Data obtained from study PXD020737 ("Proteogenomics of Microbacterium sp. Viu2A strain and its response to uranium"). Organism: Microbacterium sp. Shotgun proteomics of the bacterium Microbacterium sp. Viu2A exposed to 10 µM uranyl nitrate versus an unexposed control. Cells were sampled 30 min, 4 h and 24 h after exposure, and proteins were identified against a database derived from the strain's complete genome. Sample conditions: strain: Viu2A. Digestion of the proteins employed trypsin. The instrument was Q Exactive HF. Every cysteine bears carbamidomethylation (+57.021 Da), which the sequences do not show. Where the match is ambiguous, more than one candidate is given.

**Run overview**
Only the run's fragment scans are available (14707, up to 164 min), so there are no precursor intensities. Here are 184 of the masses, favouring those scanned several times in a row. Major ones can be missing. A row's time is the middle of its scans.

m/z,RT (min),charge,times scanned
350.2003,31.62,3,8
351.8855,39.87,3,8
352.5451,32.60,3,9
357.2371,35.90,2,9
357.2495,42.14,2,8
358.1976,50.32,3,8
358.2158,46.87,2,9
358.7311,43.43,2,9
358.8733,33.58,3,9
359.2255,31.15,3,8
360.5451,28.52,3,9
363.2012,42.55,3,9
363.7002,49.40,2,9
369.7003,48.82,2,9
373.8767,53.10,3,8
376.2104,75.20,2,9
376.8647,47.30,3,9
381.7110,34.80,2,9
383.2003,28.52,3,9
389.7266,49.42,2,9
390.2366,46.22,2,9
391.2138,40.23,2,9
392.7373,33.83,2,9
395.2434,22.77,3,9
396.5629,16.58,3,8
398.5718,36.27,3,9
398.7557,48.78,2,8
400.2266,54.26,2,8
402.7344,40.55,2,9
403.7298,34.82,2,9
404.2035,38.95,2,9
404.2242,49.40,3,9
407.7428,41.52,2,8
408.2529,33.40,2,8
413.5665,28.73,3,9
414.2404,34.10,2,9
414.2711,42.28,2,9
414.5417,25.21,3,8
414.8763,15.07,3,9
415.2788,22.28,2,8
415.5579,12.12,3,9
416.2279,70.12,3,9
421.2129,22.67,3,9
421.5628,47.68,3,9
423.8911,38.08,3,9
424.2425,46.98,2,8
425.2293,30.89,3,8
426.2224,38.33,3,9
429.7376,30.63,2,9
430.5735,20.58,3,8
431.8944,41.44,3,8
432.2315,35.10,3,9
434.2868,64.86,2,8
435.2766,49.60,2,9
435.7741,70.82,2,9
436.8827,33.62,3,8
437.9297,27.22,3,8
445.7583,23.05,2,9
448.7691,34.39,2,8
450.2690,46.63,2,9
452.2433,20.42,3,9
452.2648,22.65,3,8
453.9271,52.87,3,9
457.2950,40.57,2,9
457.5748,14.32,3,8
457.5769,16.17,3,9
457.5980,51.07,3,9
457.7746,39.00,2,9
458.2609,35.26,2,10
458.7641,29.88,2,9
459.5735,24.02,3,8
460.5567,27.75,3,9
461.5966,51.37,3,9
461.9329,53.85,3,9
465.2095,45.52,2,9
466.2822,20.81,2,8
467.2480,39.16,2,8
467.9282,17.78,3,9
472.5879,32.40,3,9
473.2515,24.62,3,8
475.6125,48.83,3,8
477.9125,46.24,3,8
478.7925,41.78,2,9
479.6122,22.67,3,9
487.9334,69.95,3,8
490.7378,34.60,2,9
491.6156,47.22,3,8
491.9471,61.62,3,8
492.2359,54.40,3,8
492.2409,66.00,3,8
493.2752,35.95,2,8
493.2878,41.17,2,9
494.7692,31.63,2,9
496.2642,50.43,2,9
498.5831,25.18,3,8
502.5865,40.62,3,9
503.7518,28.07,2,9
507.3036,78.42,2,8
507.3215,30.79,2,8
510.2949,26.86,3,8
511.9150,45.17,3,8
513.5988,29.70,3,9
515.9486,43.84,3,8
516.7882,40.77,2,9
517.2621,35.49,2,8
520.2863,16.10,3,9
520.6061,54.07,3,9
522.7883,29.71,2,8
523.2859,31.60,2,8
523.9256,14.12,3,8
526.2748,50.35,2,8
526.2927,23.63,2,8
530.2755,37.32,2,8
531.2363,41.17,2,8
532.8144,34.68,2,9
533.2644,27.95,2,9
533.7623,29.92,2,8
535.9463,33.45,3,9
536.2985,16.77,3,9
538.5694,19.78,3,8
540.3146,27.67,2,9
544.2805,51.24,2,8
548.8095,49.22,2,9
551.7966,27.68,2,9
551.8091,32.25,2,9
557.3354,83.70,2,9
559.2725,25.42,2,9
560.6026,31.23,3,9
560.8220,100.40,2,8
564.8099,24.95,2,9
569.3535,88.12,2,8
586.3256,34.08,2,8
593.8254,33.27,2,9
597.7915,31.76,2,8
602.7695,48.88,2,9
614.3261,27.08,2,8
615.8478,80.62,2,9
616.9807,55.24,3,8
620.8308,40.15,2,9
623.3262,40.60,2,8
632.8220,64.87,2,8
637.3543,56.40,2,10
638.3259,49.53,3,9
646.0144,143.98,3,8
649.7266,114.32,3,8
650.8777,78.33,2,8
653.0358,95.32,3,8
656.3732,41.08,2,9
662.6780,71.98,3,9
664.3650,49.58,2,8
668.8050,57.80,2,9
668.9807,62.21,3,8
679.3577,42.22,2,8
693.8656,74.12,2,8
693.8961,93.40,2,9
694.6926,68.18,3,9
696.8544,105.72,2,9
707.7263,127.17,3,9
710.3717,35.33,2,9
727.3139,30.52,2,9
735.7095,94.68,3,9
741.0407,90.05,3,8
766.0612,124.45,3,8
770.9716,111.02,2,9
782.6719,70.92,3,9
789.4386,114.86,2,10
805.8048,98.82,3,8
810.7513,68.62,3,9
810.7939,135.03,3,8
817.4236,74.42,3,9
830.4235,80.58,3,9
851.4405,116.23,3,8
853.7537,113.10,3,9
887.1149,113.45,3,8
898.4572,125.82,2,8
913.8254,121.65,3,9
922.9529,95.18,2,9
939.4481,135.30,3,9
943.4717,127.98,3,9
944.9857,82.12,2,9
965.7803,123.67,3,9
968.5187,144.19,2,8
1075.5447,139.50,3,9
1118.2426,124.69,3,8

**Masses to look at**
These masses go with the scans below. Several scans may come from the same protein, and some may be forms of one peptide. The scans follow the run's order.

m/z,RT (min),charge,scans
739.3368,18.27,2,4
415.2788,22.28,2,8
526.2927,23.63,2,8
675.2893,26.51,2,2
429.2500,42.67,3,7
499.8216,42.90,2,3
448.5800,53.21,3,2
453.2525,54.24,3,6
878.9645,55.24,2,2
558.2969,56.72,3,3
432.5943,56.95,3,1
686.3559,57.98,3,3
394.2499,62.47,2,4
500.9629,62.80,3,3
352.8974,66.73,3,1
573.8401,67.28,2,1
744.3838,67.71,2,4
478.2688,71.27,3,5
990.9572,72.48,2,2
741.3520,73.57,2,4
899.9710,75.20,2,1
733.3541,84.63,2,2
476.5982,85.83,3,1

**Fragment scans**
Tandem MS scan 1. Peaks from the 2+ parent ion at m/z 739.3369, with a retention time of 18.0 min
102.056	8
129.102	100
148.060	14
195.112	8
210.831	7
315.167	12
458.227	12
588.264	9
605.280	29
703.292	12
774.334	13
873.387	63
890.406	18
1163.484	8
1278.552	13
Proposed peptide: KADSADDAVKEEAE
Confidence in the match: 99%
From: Large ribosomal subunit protein uL29 (rpmC, A0A4Y4B184, Microbacterium maritypicum)
Annotated peaks:
* 102.056 = E immonium
* 148.060 = y1
* 315.167 = b3
* 458.227 = int KEEA
* 588.264 = b6
* 605.280 = y5
* 703.292 = b7
* 774.334 = b8
* 873.387 = b9
* 890.406 = y8
* 1163.484 = y11
* 1278.552 = y12

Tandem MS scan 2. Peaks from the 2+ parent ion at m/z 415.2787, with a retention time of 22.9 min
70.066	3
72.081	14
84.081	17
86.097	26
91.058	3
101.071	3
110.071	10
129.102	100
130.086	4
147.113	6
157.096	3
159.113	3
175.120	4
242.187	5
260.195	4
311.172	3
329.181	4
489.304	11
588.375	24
Proposed peptide: LKVTQIK
Confidence in the match: 85%
From: 50S ribosomal protein L30 (rpmD, A0ACD4B4B2, Microbacterium maritypicum)
Annotated peaks:
* 72.081 = V immonium
* 84.081 = K-NH3 immonium
* 86.097 = L/I immonium
* 101.071 = Q immonium
* 129.102 = y1-H2O
* 130.086 = y1-NH3
* 147.113 = y1
* 242.187 = b2
* 260.195 = y2
* 311.172 = int VTQ-H2O
* 329.181 = int VTQ
* 489.304 = y4
* 588.375 = y5

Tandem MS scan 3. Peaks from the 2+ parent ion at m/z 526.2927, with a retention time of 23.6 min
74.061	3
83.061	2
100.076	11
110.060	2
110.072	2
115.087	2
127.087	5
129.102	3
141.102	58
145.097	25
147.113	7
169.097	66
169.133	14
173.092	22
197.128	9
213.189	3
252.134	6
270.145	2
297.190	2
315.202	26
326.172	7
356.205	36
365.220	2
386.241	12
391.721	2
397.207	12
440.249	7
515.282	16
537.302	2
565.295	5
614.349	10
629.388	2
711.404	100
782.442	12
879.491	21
Proposed peptide: ATPAPVEAPAK
Confidence in the match: 99%
From: Large ribosomal subunit protein uL29 (rpmC, A0A4Y4B184, Microbacterium maritypicum)
Annotated peaks:
* 74.061 = T immonium
* 129.102 = y1-H2O
* 141.102 = int PA-CO
* 145.097 = a2
* 147.113 = y1
* 169.097 = int PA
* 169.133 = int PV-CO
* 173.092 = b2
* 197.128 = int PV
* 252.134 = b3-H2O
* 270.145 = b3
* 297.190 = y3-H2O
* 315.202 = y3
* 326.172 = int PVE
* 356.205 = y7 2+
* 365.220 = int PAPV
* 386.241 = y4
* 391.721 = y8 2+
* 397.207 = int APVE
* 440.249 = y9 2+
* 515.282 = y5
* 537.302 = b6
* 565.295 = int PAPVEA
* 614.349 = y6
* 711.404 = y7
* 782.442 = y8
* 879.491 = y9

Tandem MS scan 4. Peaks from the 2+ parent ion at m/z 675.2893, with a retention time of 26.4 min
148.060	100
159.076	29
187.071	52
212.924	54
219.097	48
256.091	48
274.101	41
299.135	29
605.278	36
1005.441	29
Compared with scan 1, this peptide measures about 128.10 Da lighter. Shared peaks include scan 1's y1 and y5. Moved by the same mass: that scan's b3 to 187.071 (b2 here).
Proposed peptide: ADSADDAVKEEAE
Confidence in the match: 99%
From: Large ribosomal subunit protein uL29 (rpmC, A0A4Y4B184, Microbacterium maritypicum)
Annotated peaks:
* 148.060 = y1
* 159.076 = a2
* 187.071 = b2
* 219.097 = y2
* 256.091 = b3-H2O
* 274.101 = b3
* 605.278 = y5
* 1005.441 = y9

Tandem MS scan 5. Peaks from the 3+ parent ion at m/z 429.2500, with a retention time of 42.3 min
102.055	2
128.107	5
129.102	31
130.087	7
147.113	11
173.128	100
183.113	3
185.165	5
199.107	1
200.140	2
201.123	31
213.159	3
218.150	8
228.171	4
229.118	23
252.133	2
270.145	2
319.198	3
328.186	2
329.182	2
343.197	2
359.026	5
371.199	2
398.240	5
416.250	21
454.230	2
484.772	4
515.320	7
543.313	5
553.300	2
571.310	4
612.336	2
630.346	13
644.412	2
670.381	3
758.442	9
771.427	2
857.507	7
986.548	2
Proposed peptide: SLVEVKDVPTAK
Confidence in the match: 99%
From: Transcription termination/antitermination protein NusG (nusG, A0AAJ5SHC6, Microbacterium maritypicum)
Annotated peaks:
* 102.055 = E immonium
* 129.102 = y1-H2O
* 130.087 = y1-NH3
* 147.113 = y1
* 173.128 = a2
* 183.113 = b2-H2O
* 185.165 = int LV-CO
* 199.107 = int PT
* 200.140 = y2-H2O
* 201.123 = b2
* 213.159 = int LV
* 218.150 = y2
* 228.171 = int VK
* 229.118 = int VE
* 252.133 = int PTA-H2O
* 270.145 = int PTA
* 319.198 = y3
* 328.186 = int VEV
* 343.197 = int VKD
* 398.240 = y4-H2O
* 416.250 = y4
* 484.772 = y9-H2O 2+
* 515.320 = y5
* 543.313 = y10 2+
* 612.336 = y6-H2O
* 630.346 = y6
* 758.442 = y7
* 771.427 = b7
* 857.507 = y8
* 986.548 = y9

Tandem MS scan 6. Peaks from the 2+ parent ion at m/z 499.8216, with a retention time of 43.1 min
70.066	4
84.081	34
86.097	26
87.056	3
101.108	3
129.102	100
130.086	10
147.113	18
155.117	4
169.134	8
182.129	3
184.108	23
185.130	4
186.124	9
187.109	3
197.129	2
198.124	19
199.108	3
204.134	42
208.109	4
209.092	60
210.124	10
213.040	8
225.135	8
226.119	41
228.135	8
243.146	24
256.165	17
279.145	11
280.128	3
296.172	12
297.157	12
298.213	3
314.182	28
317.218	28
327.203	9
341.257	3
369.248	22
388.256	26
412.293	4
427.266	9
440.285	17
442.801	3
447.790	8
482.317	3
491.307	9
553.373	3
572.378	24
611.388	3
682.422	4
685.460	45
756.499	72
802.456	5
Proposed peptide: NKALAIALGK
Confidence in the match: 99%
From: Trigger factor (tig, A0AAD3X5Z6, Microbacterium maritypicum)
Annotated peaks:
* 84.081 = K-NH3 immonium
* 86.097 = L/I immonium
* 87.056 = a1
* 101.108 = K immonium
* 129.102 = y1-H2O
* 130.086 = y1-NH3
* 147.113 = y1
* 185.130 = int AL
* 186.124 = y2-H2O
* 187.109 = y2-NH3
* 204.134 = y2
* 225.135 = b2-H2O
* 226.119 = b2-NH3
* 243.146 = b2
* 256.165 = int ALA
* 296.172 = b3-H2O
* 297.157 = b3-NH3
* 298.213 = int LAI
* 314.182 = b3
* 317.218 = y3
* 369.248 = int ALAI
* 388.256 = y4
* 427.266 = b4
* 442.801 = y9 2+
* 491.307 = p-NH3 2+
* 572.378 = y6
* 611.388 = b6
* 682.422 = b7
* 685.460 = y7
* 756.499 = y8

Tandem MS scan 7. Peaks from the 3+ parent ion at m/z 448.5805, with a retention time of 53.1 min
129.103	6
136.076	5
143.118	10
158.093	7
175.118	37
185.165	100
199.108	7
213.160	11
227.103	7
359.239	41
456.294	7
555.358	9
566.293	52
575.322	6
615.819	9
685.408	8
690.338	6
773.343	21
Proposed peptide: LVGLDRDTDALR
Confidence in the match: 99%
From: 16S rRNA (Cytosine(1402)-N(4))-methyltransferase RsmH (rsmH, A0ACD4BA88, Microbacterium maritypicum)
Annotated peaks:
* 158.093 = y1-NH3
* 175.118 = y1
* 185.165 = a2
* 213.160 = b2
* 359.239 = y3
* 566.293 = y10 2+
* 575.322 = y5
* 615.819 = y11 2+
* 690.338 = y6

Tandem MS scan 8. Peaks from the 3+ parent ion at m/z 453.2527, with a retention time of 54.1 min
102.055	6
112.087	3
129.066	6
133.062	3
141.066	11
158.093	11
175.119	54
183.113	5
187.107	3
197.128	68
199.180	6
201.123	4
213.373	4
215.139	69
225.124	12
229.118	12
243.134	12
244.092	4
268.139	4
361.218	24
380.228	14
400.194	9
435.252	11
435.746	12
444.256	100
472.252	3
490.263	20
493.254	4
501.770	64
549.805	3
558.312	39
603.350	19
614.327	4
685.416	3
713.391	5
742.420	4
Proposed peptide: ELLDQRIESVR
Confidence in the match: 99%
From: Uncharacterized protein (MLI01_28570, A0A4Y4BB27, Microbacterium maritypicum)
Annotated peaks:
* 102.055 = a1
* 112.087 = R-NH3 immonium
* 158.093 = y1-NH3
* 175.119 = y1
* 187.107 = int SV
* 201.123 = int LD-CO
* 215.139 = a2
* 225.124 = b2-H2O
* 229.118 = int LD
* 243.134 = b2
* 244.092 = int DQ
* 361.218 = y3
* 380.228 = y6 2+
* 400.194 = int DQR
* 435.252 = y7-H2O 2+
* 435.746 = y7-NH3 2+
* 444.256 = y7 2+
* 472.252 = y4-H2O
* 490.263 = y4
* 493.254 = y8-NH3 2+
* 501.770 = y8 2+
* 558.312 = y9 2+
* 603.350 = y5
* 742.420 = y6-NH3

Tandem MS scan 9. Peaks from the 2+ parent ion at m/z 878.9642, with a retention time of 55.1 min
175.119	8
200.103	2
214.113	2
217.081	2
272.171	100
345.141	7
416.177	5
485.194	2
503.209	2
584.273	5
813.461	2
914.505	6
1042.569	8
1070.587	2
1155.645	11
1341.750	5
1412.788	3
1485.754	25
Proposed peptide: SEQASVLQTALNKDPR
Confidence in the match: 99%
From: 50S ribosomal protein L23 (rplW, A0ACD4B480, Microbacterium maritypicum)
Annotated peaks:
* 175.119 = y1
* 200.103 = int QA
* 217.081 = b2
* 272.171 = y2
* 345.141 = b3
* 416.177 = b4
* 485.194 = b5-H2O
* 503.209 = b5
* 584.273 = b6-H2O
* 813.461 = y7
* 914.505 = y8
* 1042.569 = y9
* 1155.645 = y10
* 1341.750 = y12
* 1412.788 = y13
* 1485.754 = b14

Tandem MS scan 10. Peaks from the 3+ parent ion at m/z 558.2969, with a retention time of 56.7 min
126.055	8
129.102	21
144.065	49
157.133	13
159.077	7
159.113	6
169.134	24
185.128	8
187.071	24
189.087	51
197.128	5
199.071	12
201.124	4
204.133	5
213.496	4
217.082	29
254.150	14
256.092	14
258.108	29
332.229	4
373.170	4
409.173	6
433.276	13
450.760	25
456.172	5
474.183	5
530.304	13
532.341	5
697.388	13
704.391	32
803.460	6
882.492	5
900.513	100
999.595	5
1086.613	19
Proposed peptide: DTGEAISVPVGDVTKGK
Confidence in the match: 99%
From: F0F1 ATP synthase subunit beta (atpD, A0ACD4B2A3, Microbacterium maritypicum)
Annotated peaks:
* 129.102 = y1-H2O
* 157.133 = int AI-CO
* 159.077 = int TG
* 169.134 = int VP-CO
* 185.128 = int AI
* 187.071 = int GE
* 189.087 = a2
* 197.128 = int VP
* 199.071 = b2-H2O
* 201.124 = int IS
* 204.133 = y2
* 217.082 = b2
* 254.150 = int PVG
* 256.092 = b3-H2O
* 258.108 = int GEA
* 332.229 = y3
* 373.170 = int GDVT
* 433.276 = y4
* 450.760 = y9 2+
* 456.172 = b5-H2O
* 474.183 = b5
* 532.341 = y5
* 704.391 = y7
* 803.460 = y8
* 900.513 = y9
* 1086.613 = y11

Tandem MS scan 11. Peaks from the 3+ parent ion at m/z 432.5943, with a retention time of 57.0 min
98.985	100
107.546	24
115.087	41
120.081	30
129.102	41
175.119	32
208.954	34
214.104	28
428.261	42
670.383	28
Proposed peptide: AALLEKEIGVPR
Confidence in the match: 90%
From: Mechanosensitive ion channel (F6W70_07940, A0AAD4A017, Microbacterium maritypicum)
Annotated peaks:
* 115.087 = a2
* 175.119 = y1
* 428.261 = y4
* 670.383 = y6

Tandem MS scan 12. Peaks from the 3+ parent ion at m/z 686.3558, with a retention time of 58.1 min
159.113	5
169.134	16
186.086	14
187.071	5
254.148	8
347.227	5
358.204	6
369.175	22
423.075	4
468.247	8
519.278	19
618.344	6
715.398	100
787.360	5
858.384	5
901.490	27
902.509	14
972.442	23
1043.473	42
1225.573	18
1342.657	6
Proposed peptide: GQEVRDTGEAISVPVGDVTK
Confidence in the match: 90%
From: F0F1 ATP synthase subunit beta (atpD, A0ACD4B2A3, Microbacterium maritypicum)
Annotated peaks:
* 186.086 = b2
* 187.071 = int GE
* 254.148 = int PVG
* 347.227 = y3
* 358.204 = y7 2+
* 369.175 = int PVGD
* 468.247 = int PVGDV
* 519.278 = y5
* 618.344 = y6
* 715.398 = y7
* 901.490 = y9
* 972.442 = b9
* 1043.473 = b10
* 1225.573 = b12-H2O
* 1342.657 = b13

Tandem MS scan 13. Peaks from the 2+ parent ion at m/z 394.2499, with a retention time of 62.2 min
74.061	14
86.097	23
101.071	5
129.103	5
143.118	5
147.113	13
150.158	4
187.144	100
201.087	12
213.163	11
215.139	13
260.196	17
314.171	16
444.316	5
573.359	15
Proposed peptide: TLEALLK
Confidence in the match: 95%
Alternative assignments: TLEALIK - 5%
I/L variants: identical fragment masses.
From: Transcription elongation factor GreA (greA, A0A4Y4B593, Microbacterium maritypicum)
Annotated peaks, assuming the first:
* 74.061 = a1
* 86.097 = L/I immonium
* 129.103 = y1-H2O
* 147.113 = y1
* 187.144 = a2
* 201.087 = int EA
* 215.139 = b2
* 260.196 = y2
* 314.171 = int LEA
* 444.316 = y4
* 573.359 = y5

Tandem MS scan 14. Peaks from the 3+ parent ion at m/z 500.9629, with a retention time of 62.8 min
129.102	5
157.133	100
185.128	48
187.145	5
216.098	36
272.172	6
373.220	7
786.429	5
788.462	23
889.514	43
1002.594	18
Proposed peptide: AIVSQLTSSLKTPR
Confidence in the match: 90%
From: Alanine--tRNA ligase (alaS, A0A4Y4BA70, Microbacterium maritypicum)
Annotated peaks:
* 157.133 = a2
* 185.128 = b2
* 216.098 = int SQ
* 272.172 = y2
* 373.220 = y3
* 788.462 = y7
* 889.514 = y8
* 1002.594 = y9

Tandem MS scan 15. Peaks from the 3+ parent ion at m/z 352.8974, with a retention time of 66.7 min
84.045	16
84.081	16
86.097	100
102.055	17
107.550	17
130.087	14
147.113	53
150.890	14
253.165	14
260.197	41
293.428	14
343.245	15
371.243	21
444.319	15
Compared with scan 13, the neutral mass is about 269.19 Da heavier. Recurring here: scan 13's y1, y2 and y4.
Proposed peptide: IRTLEALLK
Confidence in the match: 99%
From: Transcription elongation factor GreA (greA, A0A4Y4B593, Microbacterium maritypicum)
Annotated peaks:
* 84.045 = E-H2O immonium
* 84.081 = K-NH3 immonium
* 86.097 = L/I immonium
* 102.055 = E immonium
* 130.087 = y1-NH3
* 147.113 = y1
* 253.165 = b2-NH3
* 260.197 = y2
* 343.245 = a3
* 371.243 = b3
* 444.319 = y4

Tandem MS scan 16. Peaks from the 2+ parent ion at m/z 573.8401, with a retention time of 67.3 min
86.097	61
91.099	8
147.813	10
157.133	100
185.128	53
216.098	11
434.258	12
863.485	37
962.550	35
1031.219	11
Proposed peptide: AIVSQLTSSLK
Confidence in the match: 90%
From: Alanine--tRNA ligase (alaS, A0A4Y4BA70, Microbacterium maritypicum)
Annotated peaks:
* 86.097 = L/I immonium
* 157.133 = a2
* 185.128 = b2
* 216.098 = int SQ
* 434.258 = y4
* 863.485 = y8
* 962.550 = y9

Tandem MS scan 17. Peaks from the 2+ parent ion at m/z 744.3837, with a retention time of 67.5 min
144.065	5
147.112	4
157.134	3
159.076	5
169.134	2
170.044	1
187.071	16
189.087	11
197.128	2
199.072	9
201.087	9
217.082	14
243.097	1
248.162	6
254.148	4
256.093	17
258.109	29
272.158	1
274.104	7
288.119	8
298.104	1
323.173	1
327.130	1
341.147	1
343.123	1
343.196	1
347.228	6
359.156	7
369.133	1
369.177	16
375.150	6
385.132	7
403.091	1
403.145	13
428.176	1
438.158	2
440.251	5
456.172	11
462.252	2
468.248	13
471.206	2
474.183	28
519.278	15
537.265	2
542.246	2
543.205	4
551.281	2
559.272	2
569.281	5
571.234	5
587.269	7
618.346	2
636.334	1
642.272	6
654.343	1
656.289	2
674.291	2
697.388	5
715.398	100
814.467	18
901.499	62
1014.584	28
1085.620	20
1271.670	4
Against scan 10, this peptide measures about 185.12 Da lighter. Recurring here: that scan's b2 and b5. Shifted by that mass: scan 10's y3 to 147.112 (y1 here), y4 to 248.162 (y2 here), y5 to 347.228 (y3 here), y7 to 519.278 (y5 here), y8 to 618.346 (y6 here).
Proposed peptide: DTGEAISVPVGDVTK
Confidence in the match: 99%
From: F0F1 ATP synthase subunit beta (atpD, A0ACD4B2A3, Microbacterium maritypicum)
Annotated peaks:
* 147.112 = y1
* 159.076 = int TG
* 169.134 = int VP-CO
* 187.071 = int GE
* 189.087 = a2
* 197.128 = int VP
* 199.072 = b2-H2O
* 201.087 = int EA
* 217.082 = b2
* 248.162 = y2
* 254.148 = int PVG
* 256.093 = b3-H2O
* 258.109 = int GEA
* 272.158 = int AIS
* 274.104 = b3
* 288.119 = int TGE
* 347.228 = y3
* 359.156 = int TGEA
* 369.177 = int PVGD
* 375.150 = a4
* 385.132 = b4-H2O
* 403.145 = b4
* 456.172 = b5-H2O
* 462.252 = y4
* 468.248 = int PVGDV
* 474.183 = b5
* 519.278 = y5
* 559.272 = a6
* 587.269 = b6
* 618.346 = y6
* 656.289 = b7-H2O
* 697.388 = y7-H2O
* 715.398 = y7
* 814.467 = y8
* 901.499 = y9
* 1014.584 = y10
* 1085.620 = y11

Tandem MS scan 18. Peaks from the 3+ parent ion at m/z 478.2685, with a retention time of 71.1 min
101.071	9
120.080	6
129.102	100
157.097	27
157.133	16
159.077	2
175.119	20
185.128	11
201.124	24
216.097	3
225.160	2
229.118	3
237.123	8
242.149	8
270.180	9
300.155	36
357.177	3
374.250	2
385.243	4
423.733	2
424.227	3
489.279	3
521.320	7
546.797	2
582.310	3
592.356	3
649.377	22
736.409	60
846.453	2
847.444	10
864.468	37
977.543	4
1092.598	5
Proposed peptide: GVLADIQSGAFAKR
Confidence in the match: 99%
From: Ketol-acid reductoisomerase (ilvC, A0ACD4B1R5, Microbacterium maritypicum)
Annotated peaks:
* 101.071 = Q immonium
* 120.080 = F immonium
* 129.102 = a2
* 157.097 = b2
* 157.133 = int LA-CO
* 175.119 = y1
* 185.128 = int LA
* 201.124 = int DI-CO
* 216.097 = int QS
* 229.118 = int DI
* 242.149 = int IQ
* 270.180 = b3
* 300.155 = int LAD
* 357.177 = int DIQ
* 374.250 = y3
* 423.733 = y8-H2O 2+
* 424.227 = y8-NH3 2+
* 489.279 = y9 2+
* 521.320 = y4
* 546.797 = y10 2+
* 582.310 = y11 2+
* 592.356 = y5
* 649.377 = y6
* 736.409 = y7
* 846.453 = y8-H2O
* 847.444 = y8-NH3
* 864.468 = y8
* 977.543 = y9

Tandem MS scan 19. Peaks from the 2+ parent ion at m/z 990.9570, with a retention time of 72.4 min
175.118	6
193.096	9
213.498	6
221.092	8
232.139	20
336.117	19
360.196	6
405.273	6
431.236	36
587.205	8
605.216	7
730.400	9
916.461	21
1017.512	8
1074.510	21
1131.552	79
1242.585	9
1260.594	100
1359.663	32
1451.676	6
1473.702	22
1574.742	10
Proposed peptide: GYDATNVEGGTGEWIAQGR
Confidence in the match: 99%
From: Rhodanese-like domain-containing protein (NMQ05_03655, A0ACD4B827, Microbacterium maritypicum)
Annotated peaks:
* 175.118 = y1
* 193.096 = a2
* 221.092 = b2
* 232.139 = y2
* 336.117 = b3
* 360.196 = y3
* 431.236 = y4
* 605.216 = b6-NH3
* 730.400 = y6
* 916.461 = y8
* 1017.512 = y9
* 1131.552 = y11
* 1242.585 = y12-H2O
* 1260.594 = y12
* 1359.663 = y13
* 1473.702 = y14
* 1574.742 = y15

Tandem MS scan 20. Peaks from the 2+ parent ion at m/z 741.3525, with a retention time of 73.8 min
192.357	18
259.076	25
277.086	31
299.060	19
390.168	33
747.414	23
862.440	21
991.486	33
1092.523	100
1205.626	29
Proposed peptide: M[+15.9949]ELTEDTWSVVR
Confidence in the match: 90%
From: Transcription termination/antitermination protein NusG (nusG, A0AAJ5SHC6, Microbacterium maritypicum)
Annotated peaks:
* 259.076 = b2-H2O
* 277.086 = b2
* 390.168 = b3
* 747.414 = y6
* 862.440 = y7
* 991.486 = y8
* 1092.523 = y9
* 1205.626 = y10

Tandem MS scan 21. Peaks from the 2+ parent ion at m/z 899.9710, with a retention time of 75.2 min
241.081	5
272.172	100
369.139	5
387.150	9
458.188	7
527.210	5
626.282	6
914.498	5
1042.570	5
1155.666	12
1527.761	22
Against scan 9, the neutral mass is about 42.01 Da heavier. Recurring here: scan 9's y2, y8 and y9. Shifted by that mass: scan 9's b3 to 387.150, b4 to 458.188, b14 to 1527.761.
Proposed peptide: [+42.0106]-SEQASVLQTALNKDPR
Confidence in the match: 90%
From: 50S ribosomal protein L23 (rplW, A0ACD4B480, Microbacterium maritypicum)
Annotated peaks:
* 241.081 = b2-H2O
* 272.172 = y2
* 369.139 = b3-H2O
* 387.150 = b3
* 458.188 = b4
* 527.210 = b5-H2O
* 626.282 = b6-H2O
* 914.498 = y8
* 1042.570 = y9
* 1527.761 = b14

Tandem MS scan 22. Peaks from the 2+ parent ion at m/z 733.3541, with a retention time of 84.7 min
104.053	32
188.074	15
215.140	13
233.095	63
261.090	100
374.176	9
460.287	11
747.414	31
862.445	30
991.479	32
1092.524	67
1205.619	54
Against scan 20, this peptide measures about 16.00 Da lighter. Recurring here: that scan's y6, y7, y8, y9 and y10. Moved by the same mass: that scan's b2 to 261.090, b3 to 374.176.
Proposed peptide: MELTEDTWSVVR
Confidence in the match: 99%
From: Transcription termination/antitermination protein NusG (nusG, A0AAJ5SHC6, Microbacterium maritypicum)
Annotated peaks:
* 104.053 = M immonium
* 215.140 = int LT
* 233.095 = a2
* 261.090 = b2
* 374.176 = b3
* 460.287 = y4
* 747.414 = y6
* 862.445 = y7
* 991.479 = y8
* 1092.524 = y9
* 1205.619 = y10

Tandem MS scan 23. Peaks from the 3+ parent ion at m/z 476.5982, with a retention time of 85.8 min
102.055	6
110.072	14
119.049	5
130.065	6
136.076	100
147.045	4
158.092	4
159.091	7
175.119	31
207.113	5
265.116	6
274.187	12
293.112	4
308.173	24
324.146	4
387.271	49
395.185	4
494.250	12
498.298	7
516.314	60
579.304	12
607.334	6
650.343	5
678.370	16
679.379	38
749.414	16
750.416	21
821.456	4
Proposed peptide: VAHWLAAYELVR
Confidence in the match: 99%
From: Uncharacterized protein (F6W70_02645, A0AAD3X4K1, Microbacterium maritypicum)
Annotated peaks:
* 102.055 = E immonium
* 110.072 = H immonium
* 136.076 = Y immonium
* 158.092 = y1-NH3
* 159.091 = W immonium
* 175.119 = y1
* 265.116 = int YE-CO
* 274.187 = y2
* 293.112 = int YE
* 308.173 = b3
* 324.146 = int HW
* 387.271 = y3
* 395.185 = int AHW
* 494.250 = b4
* 498.298 = y4-H2O
* 516.314 = y4
* 607.334 = b5
* 678.370 = b6
* 679.379 = y5
* 749.414 = b7
* 750.416 = y6
* 821.456 = y7

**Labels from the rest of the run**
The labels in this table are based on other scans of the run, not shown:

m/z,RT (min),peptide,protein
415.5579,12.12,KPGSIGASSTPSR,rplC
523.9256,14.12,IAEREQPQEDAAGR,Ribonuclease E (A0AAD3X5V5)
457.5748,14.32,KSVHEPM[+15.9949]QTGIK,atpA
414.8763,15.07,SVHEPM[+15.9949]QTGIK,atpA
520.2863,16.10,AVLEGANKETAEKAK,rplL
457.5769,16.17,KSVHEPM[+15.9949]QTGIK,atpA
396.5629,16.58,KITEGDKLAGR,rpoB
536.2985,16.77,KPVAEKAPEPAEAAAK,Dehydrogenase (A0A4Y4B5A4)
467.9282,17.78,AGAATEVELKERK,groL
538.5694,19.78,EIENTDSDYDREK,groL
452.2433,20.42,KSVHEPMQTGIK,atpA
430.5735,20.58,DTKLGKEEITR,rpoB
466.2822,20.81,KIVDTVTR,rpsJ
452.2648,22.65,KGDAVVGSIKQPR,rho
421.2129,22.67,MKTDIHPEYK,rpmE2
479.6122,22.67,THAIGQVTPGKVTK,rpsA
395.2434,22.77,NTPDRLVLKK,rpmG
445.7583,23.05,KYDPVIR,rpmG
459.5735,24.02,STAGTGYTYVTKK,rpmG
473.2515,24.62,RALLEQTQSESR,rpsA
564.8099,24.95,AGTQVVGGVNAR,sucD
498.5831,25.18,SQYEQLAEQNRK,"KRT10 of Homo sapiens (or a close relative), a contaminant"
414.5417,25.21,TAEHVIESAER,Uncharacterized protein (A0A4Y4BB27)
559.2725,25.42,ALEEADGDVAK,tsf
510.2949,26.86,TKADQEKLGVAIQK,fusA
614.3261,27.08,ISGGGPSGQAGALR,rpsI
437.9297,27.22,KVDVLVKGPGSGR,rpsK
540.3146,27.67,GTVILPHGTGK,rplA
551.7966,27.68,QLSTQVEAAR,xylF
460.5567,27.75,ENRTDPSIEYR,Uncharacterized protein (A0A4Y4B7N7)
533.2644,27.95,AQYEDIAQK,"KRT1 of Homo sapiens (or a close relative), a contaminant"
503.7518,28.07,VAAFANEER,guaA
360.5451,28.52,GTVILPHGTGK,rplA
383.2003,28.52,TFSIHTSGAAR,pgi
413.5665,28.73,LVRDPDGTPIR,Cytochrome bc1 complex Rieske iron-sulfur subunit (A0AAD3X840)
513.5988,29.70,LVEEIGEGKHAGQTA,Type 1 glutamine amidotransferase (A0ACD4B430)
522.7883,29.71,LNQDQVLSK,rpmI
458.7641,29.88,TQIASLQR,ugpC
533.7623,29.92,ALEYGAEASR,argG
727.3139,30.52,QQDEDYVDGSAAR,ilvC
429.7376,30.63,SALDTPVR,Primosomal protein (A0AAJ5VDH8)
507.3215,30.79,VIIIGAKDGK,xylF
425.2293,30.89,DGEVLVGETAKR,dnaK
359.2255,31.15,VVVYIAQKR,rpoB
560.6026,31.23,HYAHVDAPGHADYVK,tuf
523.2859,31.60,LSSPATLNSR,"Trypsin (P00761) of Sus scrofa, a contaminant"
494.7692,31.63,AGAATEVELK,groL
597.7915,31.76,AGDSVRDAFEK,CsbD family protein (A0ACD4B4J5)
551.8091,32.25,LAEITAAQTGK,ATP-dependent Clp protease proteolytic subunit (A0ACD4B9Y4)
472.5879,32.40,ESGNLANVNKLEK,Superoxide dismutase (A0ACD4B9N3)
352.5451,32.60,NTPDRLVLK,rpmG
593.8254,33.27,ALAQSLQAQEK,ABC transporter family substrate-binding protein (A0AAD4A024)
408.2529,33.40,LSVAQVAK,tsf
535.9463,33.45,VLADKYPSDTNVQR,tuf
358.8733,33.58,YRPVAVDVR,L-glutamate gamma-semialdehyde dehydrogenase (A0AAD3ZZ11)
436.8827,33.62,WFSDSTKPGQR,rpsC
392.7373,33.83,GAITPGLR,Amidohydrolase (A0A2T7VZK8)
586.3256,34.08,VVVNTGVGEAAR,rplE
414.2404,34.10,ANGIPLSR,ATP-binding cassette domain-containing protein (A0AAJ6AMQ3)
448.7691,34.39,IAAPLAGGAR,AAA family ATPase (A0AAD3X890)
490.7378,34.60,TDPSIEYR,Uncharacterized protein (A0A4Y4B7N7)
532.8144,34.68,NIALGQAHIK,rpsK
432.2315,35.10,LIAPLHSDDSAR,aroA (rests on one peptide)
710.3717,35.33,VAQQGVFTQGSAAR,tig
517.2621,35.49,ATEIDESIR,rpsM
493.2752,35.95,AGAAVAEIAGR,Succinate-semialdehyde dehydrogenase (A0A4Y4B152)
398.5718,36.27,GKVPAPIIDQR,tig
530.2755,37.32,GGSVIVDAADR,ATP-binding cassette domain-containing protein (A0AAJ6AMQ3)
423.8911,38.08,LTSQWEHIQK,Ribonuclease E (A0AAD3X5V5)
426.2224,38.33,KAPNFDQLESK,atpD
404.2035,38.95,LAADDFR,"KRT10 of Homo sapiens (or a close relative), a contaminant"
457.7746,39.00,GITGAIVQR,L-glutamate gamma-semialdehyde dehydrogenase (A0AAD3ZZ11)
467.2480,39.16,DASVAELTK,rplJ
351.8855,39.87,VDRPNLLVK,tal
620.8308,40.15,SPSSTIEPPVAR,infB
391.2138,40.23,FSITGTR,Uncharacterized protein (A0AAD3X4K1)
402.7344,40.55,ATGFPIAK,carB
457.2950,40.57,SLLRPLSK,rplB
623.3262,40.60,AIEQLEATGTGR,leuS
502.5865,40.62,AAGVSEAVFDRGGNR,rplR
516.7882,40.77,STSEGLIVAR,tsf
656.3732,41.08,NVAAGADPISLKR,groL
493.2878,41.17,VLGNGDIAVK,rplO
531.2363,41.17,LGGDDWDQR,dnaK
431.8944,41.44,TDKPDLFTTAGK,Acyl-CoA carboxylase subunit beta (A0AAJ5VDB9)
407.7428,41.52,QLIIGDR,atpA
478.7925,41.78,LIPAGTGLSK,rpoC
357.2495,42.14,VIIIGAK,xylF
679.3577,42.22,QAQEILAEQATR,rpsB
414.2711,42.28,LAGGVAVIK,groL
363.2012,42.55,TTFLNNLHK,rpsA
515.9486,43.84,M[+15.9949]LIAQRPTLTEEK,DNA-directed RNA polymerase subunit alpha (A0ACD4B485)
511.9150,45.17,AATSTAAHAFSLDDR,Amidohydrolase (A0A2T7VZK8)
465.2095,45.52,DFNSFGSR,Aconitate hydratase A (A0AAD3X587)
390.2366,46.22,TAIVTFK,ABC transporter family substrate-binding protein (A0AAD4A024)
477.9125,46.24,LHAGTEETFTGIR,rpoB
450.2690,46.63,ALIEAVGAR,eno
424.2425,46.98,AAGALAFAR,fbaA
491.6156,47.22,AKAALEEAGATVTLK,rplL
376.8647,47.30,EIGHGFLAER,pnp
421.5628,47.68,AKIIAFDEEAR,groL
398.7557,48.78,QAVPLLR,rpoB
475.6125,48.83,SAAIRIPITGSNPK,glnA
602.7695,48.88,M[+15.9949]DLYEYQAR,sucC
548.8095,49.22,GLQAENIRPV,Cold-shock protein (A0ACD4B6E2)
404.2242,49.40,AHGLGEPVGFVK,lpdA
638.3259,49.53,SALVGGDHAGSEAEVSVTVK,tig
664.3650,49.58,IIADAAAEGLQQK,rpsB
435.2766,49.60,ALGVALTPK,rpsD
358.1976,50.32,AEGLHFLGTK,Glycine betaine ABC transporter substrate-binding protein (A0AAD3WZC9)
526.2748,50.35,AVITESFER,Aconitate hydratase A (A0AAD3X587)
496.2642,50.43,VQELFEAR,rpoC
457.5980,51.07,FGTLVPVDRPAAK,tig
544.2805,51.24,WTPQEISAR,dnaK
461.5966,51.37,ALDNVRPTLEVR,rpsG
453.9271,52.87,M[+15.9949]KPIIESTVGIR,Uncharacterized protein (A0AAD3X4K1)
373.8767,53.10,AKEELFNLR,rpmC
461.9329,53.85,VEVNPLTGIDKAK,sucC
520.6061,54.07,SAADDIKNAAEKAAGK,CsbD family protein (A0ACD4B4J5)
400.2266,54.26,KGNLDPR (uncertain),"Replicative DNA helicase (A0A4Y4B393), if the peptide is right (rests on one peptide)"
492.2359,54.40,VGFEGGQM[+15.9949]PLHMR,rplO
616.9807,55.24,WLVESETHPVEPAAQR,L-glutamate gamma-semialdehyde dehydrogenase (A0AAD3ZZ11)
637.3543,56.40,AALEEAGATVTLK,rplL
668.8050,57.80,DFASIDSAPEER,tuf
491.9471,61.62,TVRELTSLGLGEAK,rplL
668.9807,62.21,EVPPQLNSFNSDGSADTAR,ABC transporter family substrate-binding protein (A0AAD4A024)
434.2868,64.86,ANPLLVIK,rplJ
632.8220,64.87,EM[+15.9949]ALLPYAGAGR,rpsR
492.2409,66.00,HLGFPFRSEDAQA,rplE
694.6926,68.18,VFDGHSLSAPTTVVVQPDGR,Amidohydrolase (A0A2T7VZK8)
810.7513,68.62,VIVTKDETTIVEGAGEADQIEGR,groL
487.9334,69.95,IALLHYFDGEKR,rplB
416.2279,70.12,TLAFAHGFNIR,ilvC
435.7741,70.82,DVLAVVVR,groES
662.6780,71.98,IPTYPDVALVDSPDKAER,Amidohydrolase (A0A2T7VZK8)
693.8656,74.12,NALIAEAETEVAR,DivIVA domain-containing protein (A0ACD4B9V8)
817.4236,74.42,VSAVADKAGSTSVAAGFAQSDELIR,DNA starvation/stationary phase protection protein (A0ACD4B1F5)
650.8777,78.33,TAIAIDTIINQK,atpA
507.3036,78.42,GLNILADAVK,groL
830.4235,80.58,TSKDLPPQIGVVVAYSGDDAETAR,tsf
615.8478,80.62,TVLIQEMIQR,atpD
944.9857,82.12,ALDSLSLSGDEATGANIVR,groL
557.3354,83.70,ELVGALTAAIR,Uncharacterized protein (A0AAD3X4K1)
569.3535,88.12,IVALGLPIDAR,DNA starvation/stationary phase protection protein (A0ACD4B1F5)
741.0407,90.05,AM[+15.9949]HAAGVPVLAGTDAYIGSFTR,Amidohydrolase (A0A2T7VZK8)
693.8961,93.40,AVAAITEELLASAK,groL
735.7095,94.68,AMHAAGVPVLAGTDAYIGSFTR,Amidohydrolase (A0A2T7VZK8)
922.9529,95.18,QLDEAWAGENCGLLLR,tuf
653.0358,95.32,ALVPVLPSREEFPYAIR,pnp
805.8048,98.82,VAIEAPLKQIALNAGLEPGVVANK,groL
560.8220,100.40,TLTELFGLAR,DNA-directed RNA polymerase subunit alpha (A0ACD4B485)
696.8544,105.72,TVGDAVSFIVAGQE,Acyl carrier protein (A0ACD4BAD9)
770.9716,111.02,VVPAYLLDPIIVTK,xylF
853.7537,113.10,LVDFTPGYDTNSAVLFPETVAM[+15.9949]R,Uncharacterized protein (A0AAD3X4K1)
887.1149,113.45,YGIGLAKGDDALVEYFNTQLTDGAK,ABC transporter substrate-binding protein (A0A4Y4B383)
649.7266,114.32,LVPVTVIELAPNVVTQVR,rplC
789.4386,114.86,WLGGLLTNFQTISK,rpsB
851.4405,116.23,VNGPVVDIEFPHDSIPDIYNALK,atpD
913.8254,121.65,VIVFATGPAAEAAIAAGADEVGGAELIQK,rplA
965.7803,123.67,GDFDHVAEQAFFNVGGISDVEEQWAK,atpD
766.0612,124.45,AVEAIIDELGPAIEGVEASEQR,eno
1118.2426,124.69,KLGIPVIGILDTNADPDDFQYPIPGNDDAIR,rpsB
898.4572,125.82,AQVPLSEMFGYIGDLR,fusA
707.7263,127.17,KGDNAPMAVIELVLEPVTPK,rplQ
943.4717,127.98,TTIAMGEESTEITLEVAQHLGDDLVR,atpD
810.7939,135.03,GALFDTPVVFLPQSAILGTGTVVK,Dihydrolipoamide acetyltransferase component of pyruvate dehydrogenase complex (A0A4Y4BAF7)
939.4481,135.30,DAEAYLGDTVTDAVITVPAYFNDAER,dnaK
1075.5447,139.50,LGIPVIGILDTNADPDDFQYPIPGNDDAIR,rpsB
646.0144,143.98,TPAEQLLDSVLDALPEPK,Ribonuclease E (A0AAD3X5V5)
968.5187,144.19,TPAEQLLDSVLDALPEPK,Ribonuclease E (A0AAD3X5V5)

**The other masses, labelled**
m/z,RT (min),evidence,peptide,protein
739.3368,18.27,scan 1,KADSADDAVKEEAE,rpmC
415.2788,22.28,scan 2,LKVTQIK,rpmD
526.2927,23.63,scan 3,ATPAPVEAPAK,rpmC
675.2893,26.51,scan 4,ADSADDAVKEEAE,rpmC
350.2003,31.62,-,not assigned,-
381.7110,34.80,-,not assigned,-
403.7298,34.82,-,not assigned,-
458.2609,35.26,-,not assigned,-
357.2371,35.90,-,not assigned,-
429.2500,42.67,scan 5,SLVEVKDVPTAK,nusG
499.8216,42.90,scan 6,NKALAIALGK,tig
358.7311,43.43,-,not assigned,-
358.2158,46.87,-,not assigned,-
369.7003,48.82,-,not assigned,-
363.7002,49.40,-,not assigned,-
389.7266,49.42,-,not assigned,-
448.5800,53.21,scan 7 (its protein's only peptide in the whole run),LVGLDRDTDALR,rsmH (rests on one peptide)
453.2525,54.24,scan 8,ELLDQRIESVR,Uncharacterized protein (A0A4Y4BB27)
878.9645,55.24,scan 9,SEQASVLQTALNKDPR,rplW
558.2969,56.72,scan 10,DTGEAISVPVGDVTKGK,atpD
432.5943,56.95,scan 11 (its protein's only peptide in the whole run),AALLEKEIGVPR,Mechanosensitive ion channel (A0AAD4A017) (rests on one peptide)
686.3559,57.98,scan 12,GQEVRDTGEAISVPVGDVTK,atpD
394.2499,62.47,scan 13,TLEALLK,greA
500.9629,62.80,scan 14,AIVSQLTSSLKTPR,alaS
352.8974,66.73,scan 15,IRTLEALLK,greA
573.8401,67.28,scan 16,AIVSQLTSSLK,alaS
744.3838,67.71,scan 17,DTGEAISVPVGDVTK,atpD
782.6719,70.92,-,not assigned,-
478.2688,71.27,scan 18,GVLADIQSGAFAKR,ilvC
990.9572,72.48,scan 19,GYDATNVEGGTGEWIAQGR,Rhodanese-like domain-containing protein (A0ACD4B827)
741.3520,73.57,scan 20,M[+15.9949]ELTEDTWSVVR,nusG
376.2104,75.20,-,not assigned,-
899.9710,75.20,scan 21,[+42.0106]-SEQASVLQTALNKDPR,rplW
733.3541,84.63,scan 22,MELTEDTWSVVR,nusG
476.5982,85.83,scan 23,VAHWLAAYELVR,Uncharacterized protein (A0AAD3X4K1)

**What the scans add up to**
- Scans 1, 3 and 4: 3 peptides of Large ribosomal subunit protein uL29 (rpmC, A0A4Y4B184, Microbacterium maritypicum). These scans cover residues 73-83 and 92-105 of its 105 residues.
- Scans 5, 20 and 22: 2 peptides of Transcription termination/antitermination protein NusG (nusG, A0AAJ5SHC6, Microbacterium maritypicum). These scans cover residues 222-233 and 262-273 of its 347 residues.
- Scans 10, 12 and 17: 3 peptides of F0F1 ATP synthase subunit beta (atpD, A0ACD4B2A3, Microbacterium maritypicum). These scans cover residues 82-103 of its 484 residues.
- Scans 13 and 15: 2 peptides of Transcription elongation factor GreA (greA, A0A4Y4B593, Microbacterium maritypicum). These scans cover residues 66-74 of its 162 residues.
- Scans 14 and 16: 2 peptides of Alanine--tRNA ligase (alaS, A0A4Y4BA70, Microbacterium maritypicum). These scans cover residues 720-733 of its 886 residues.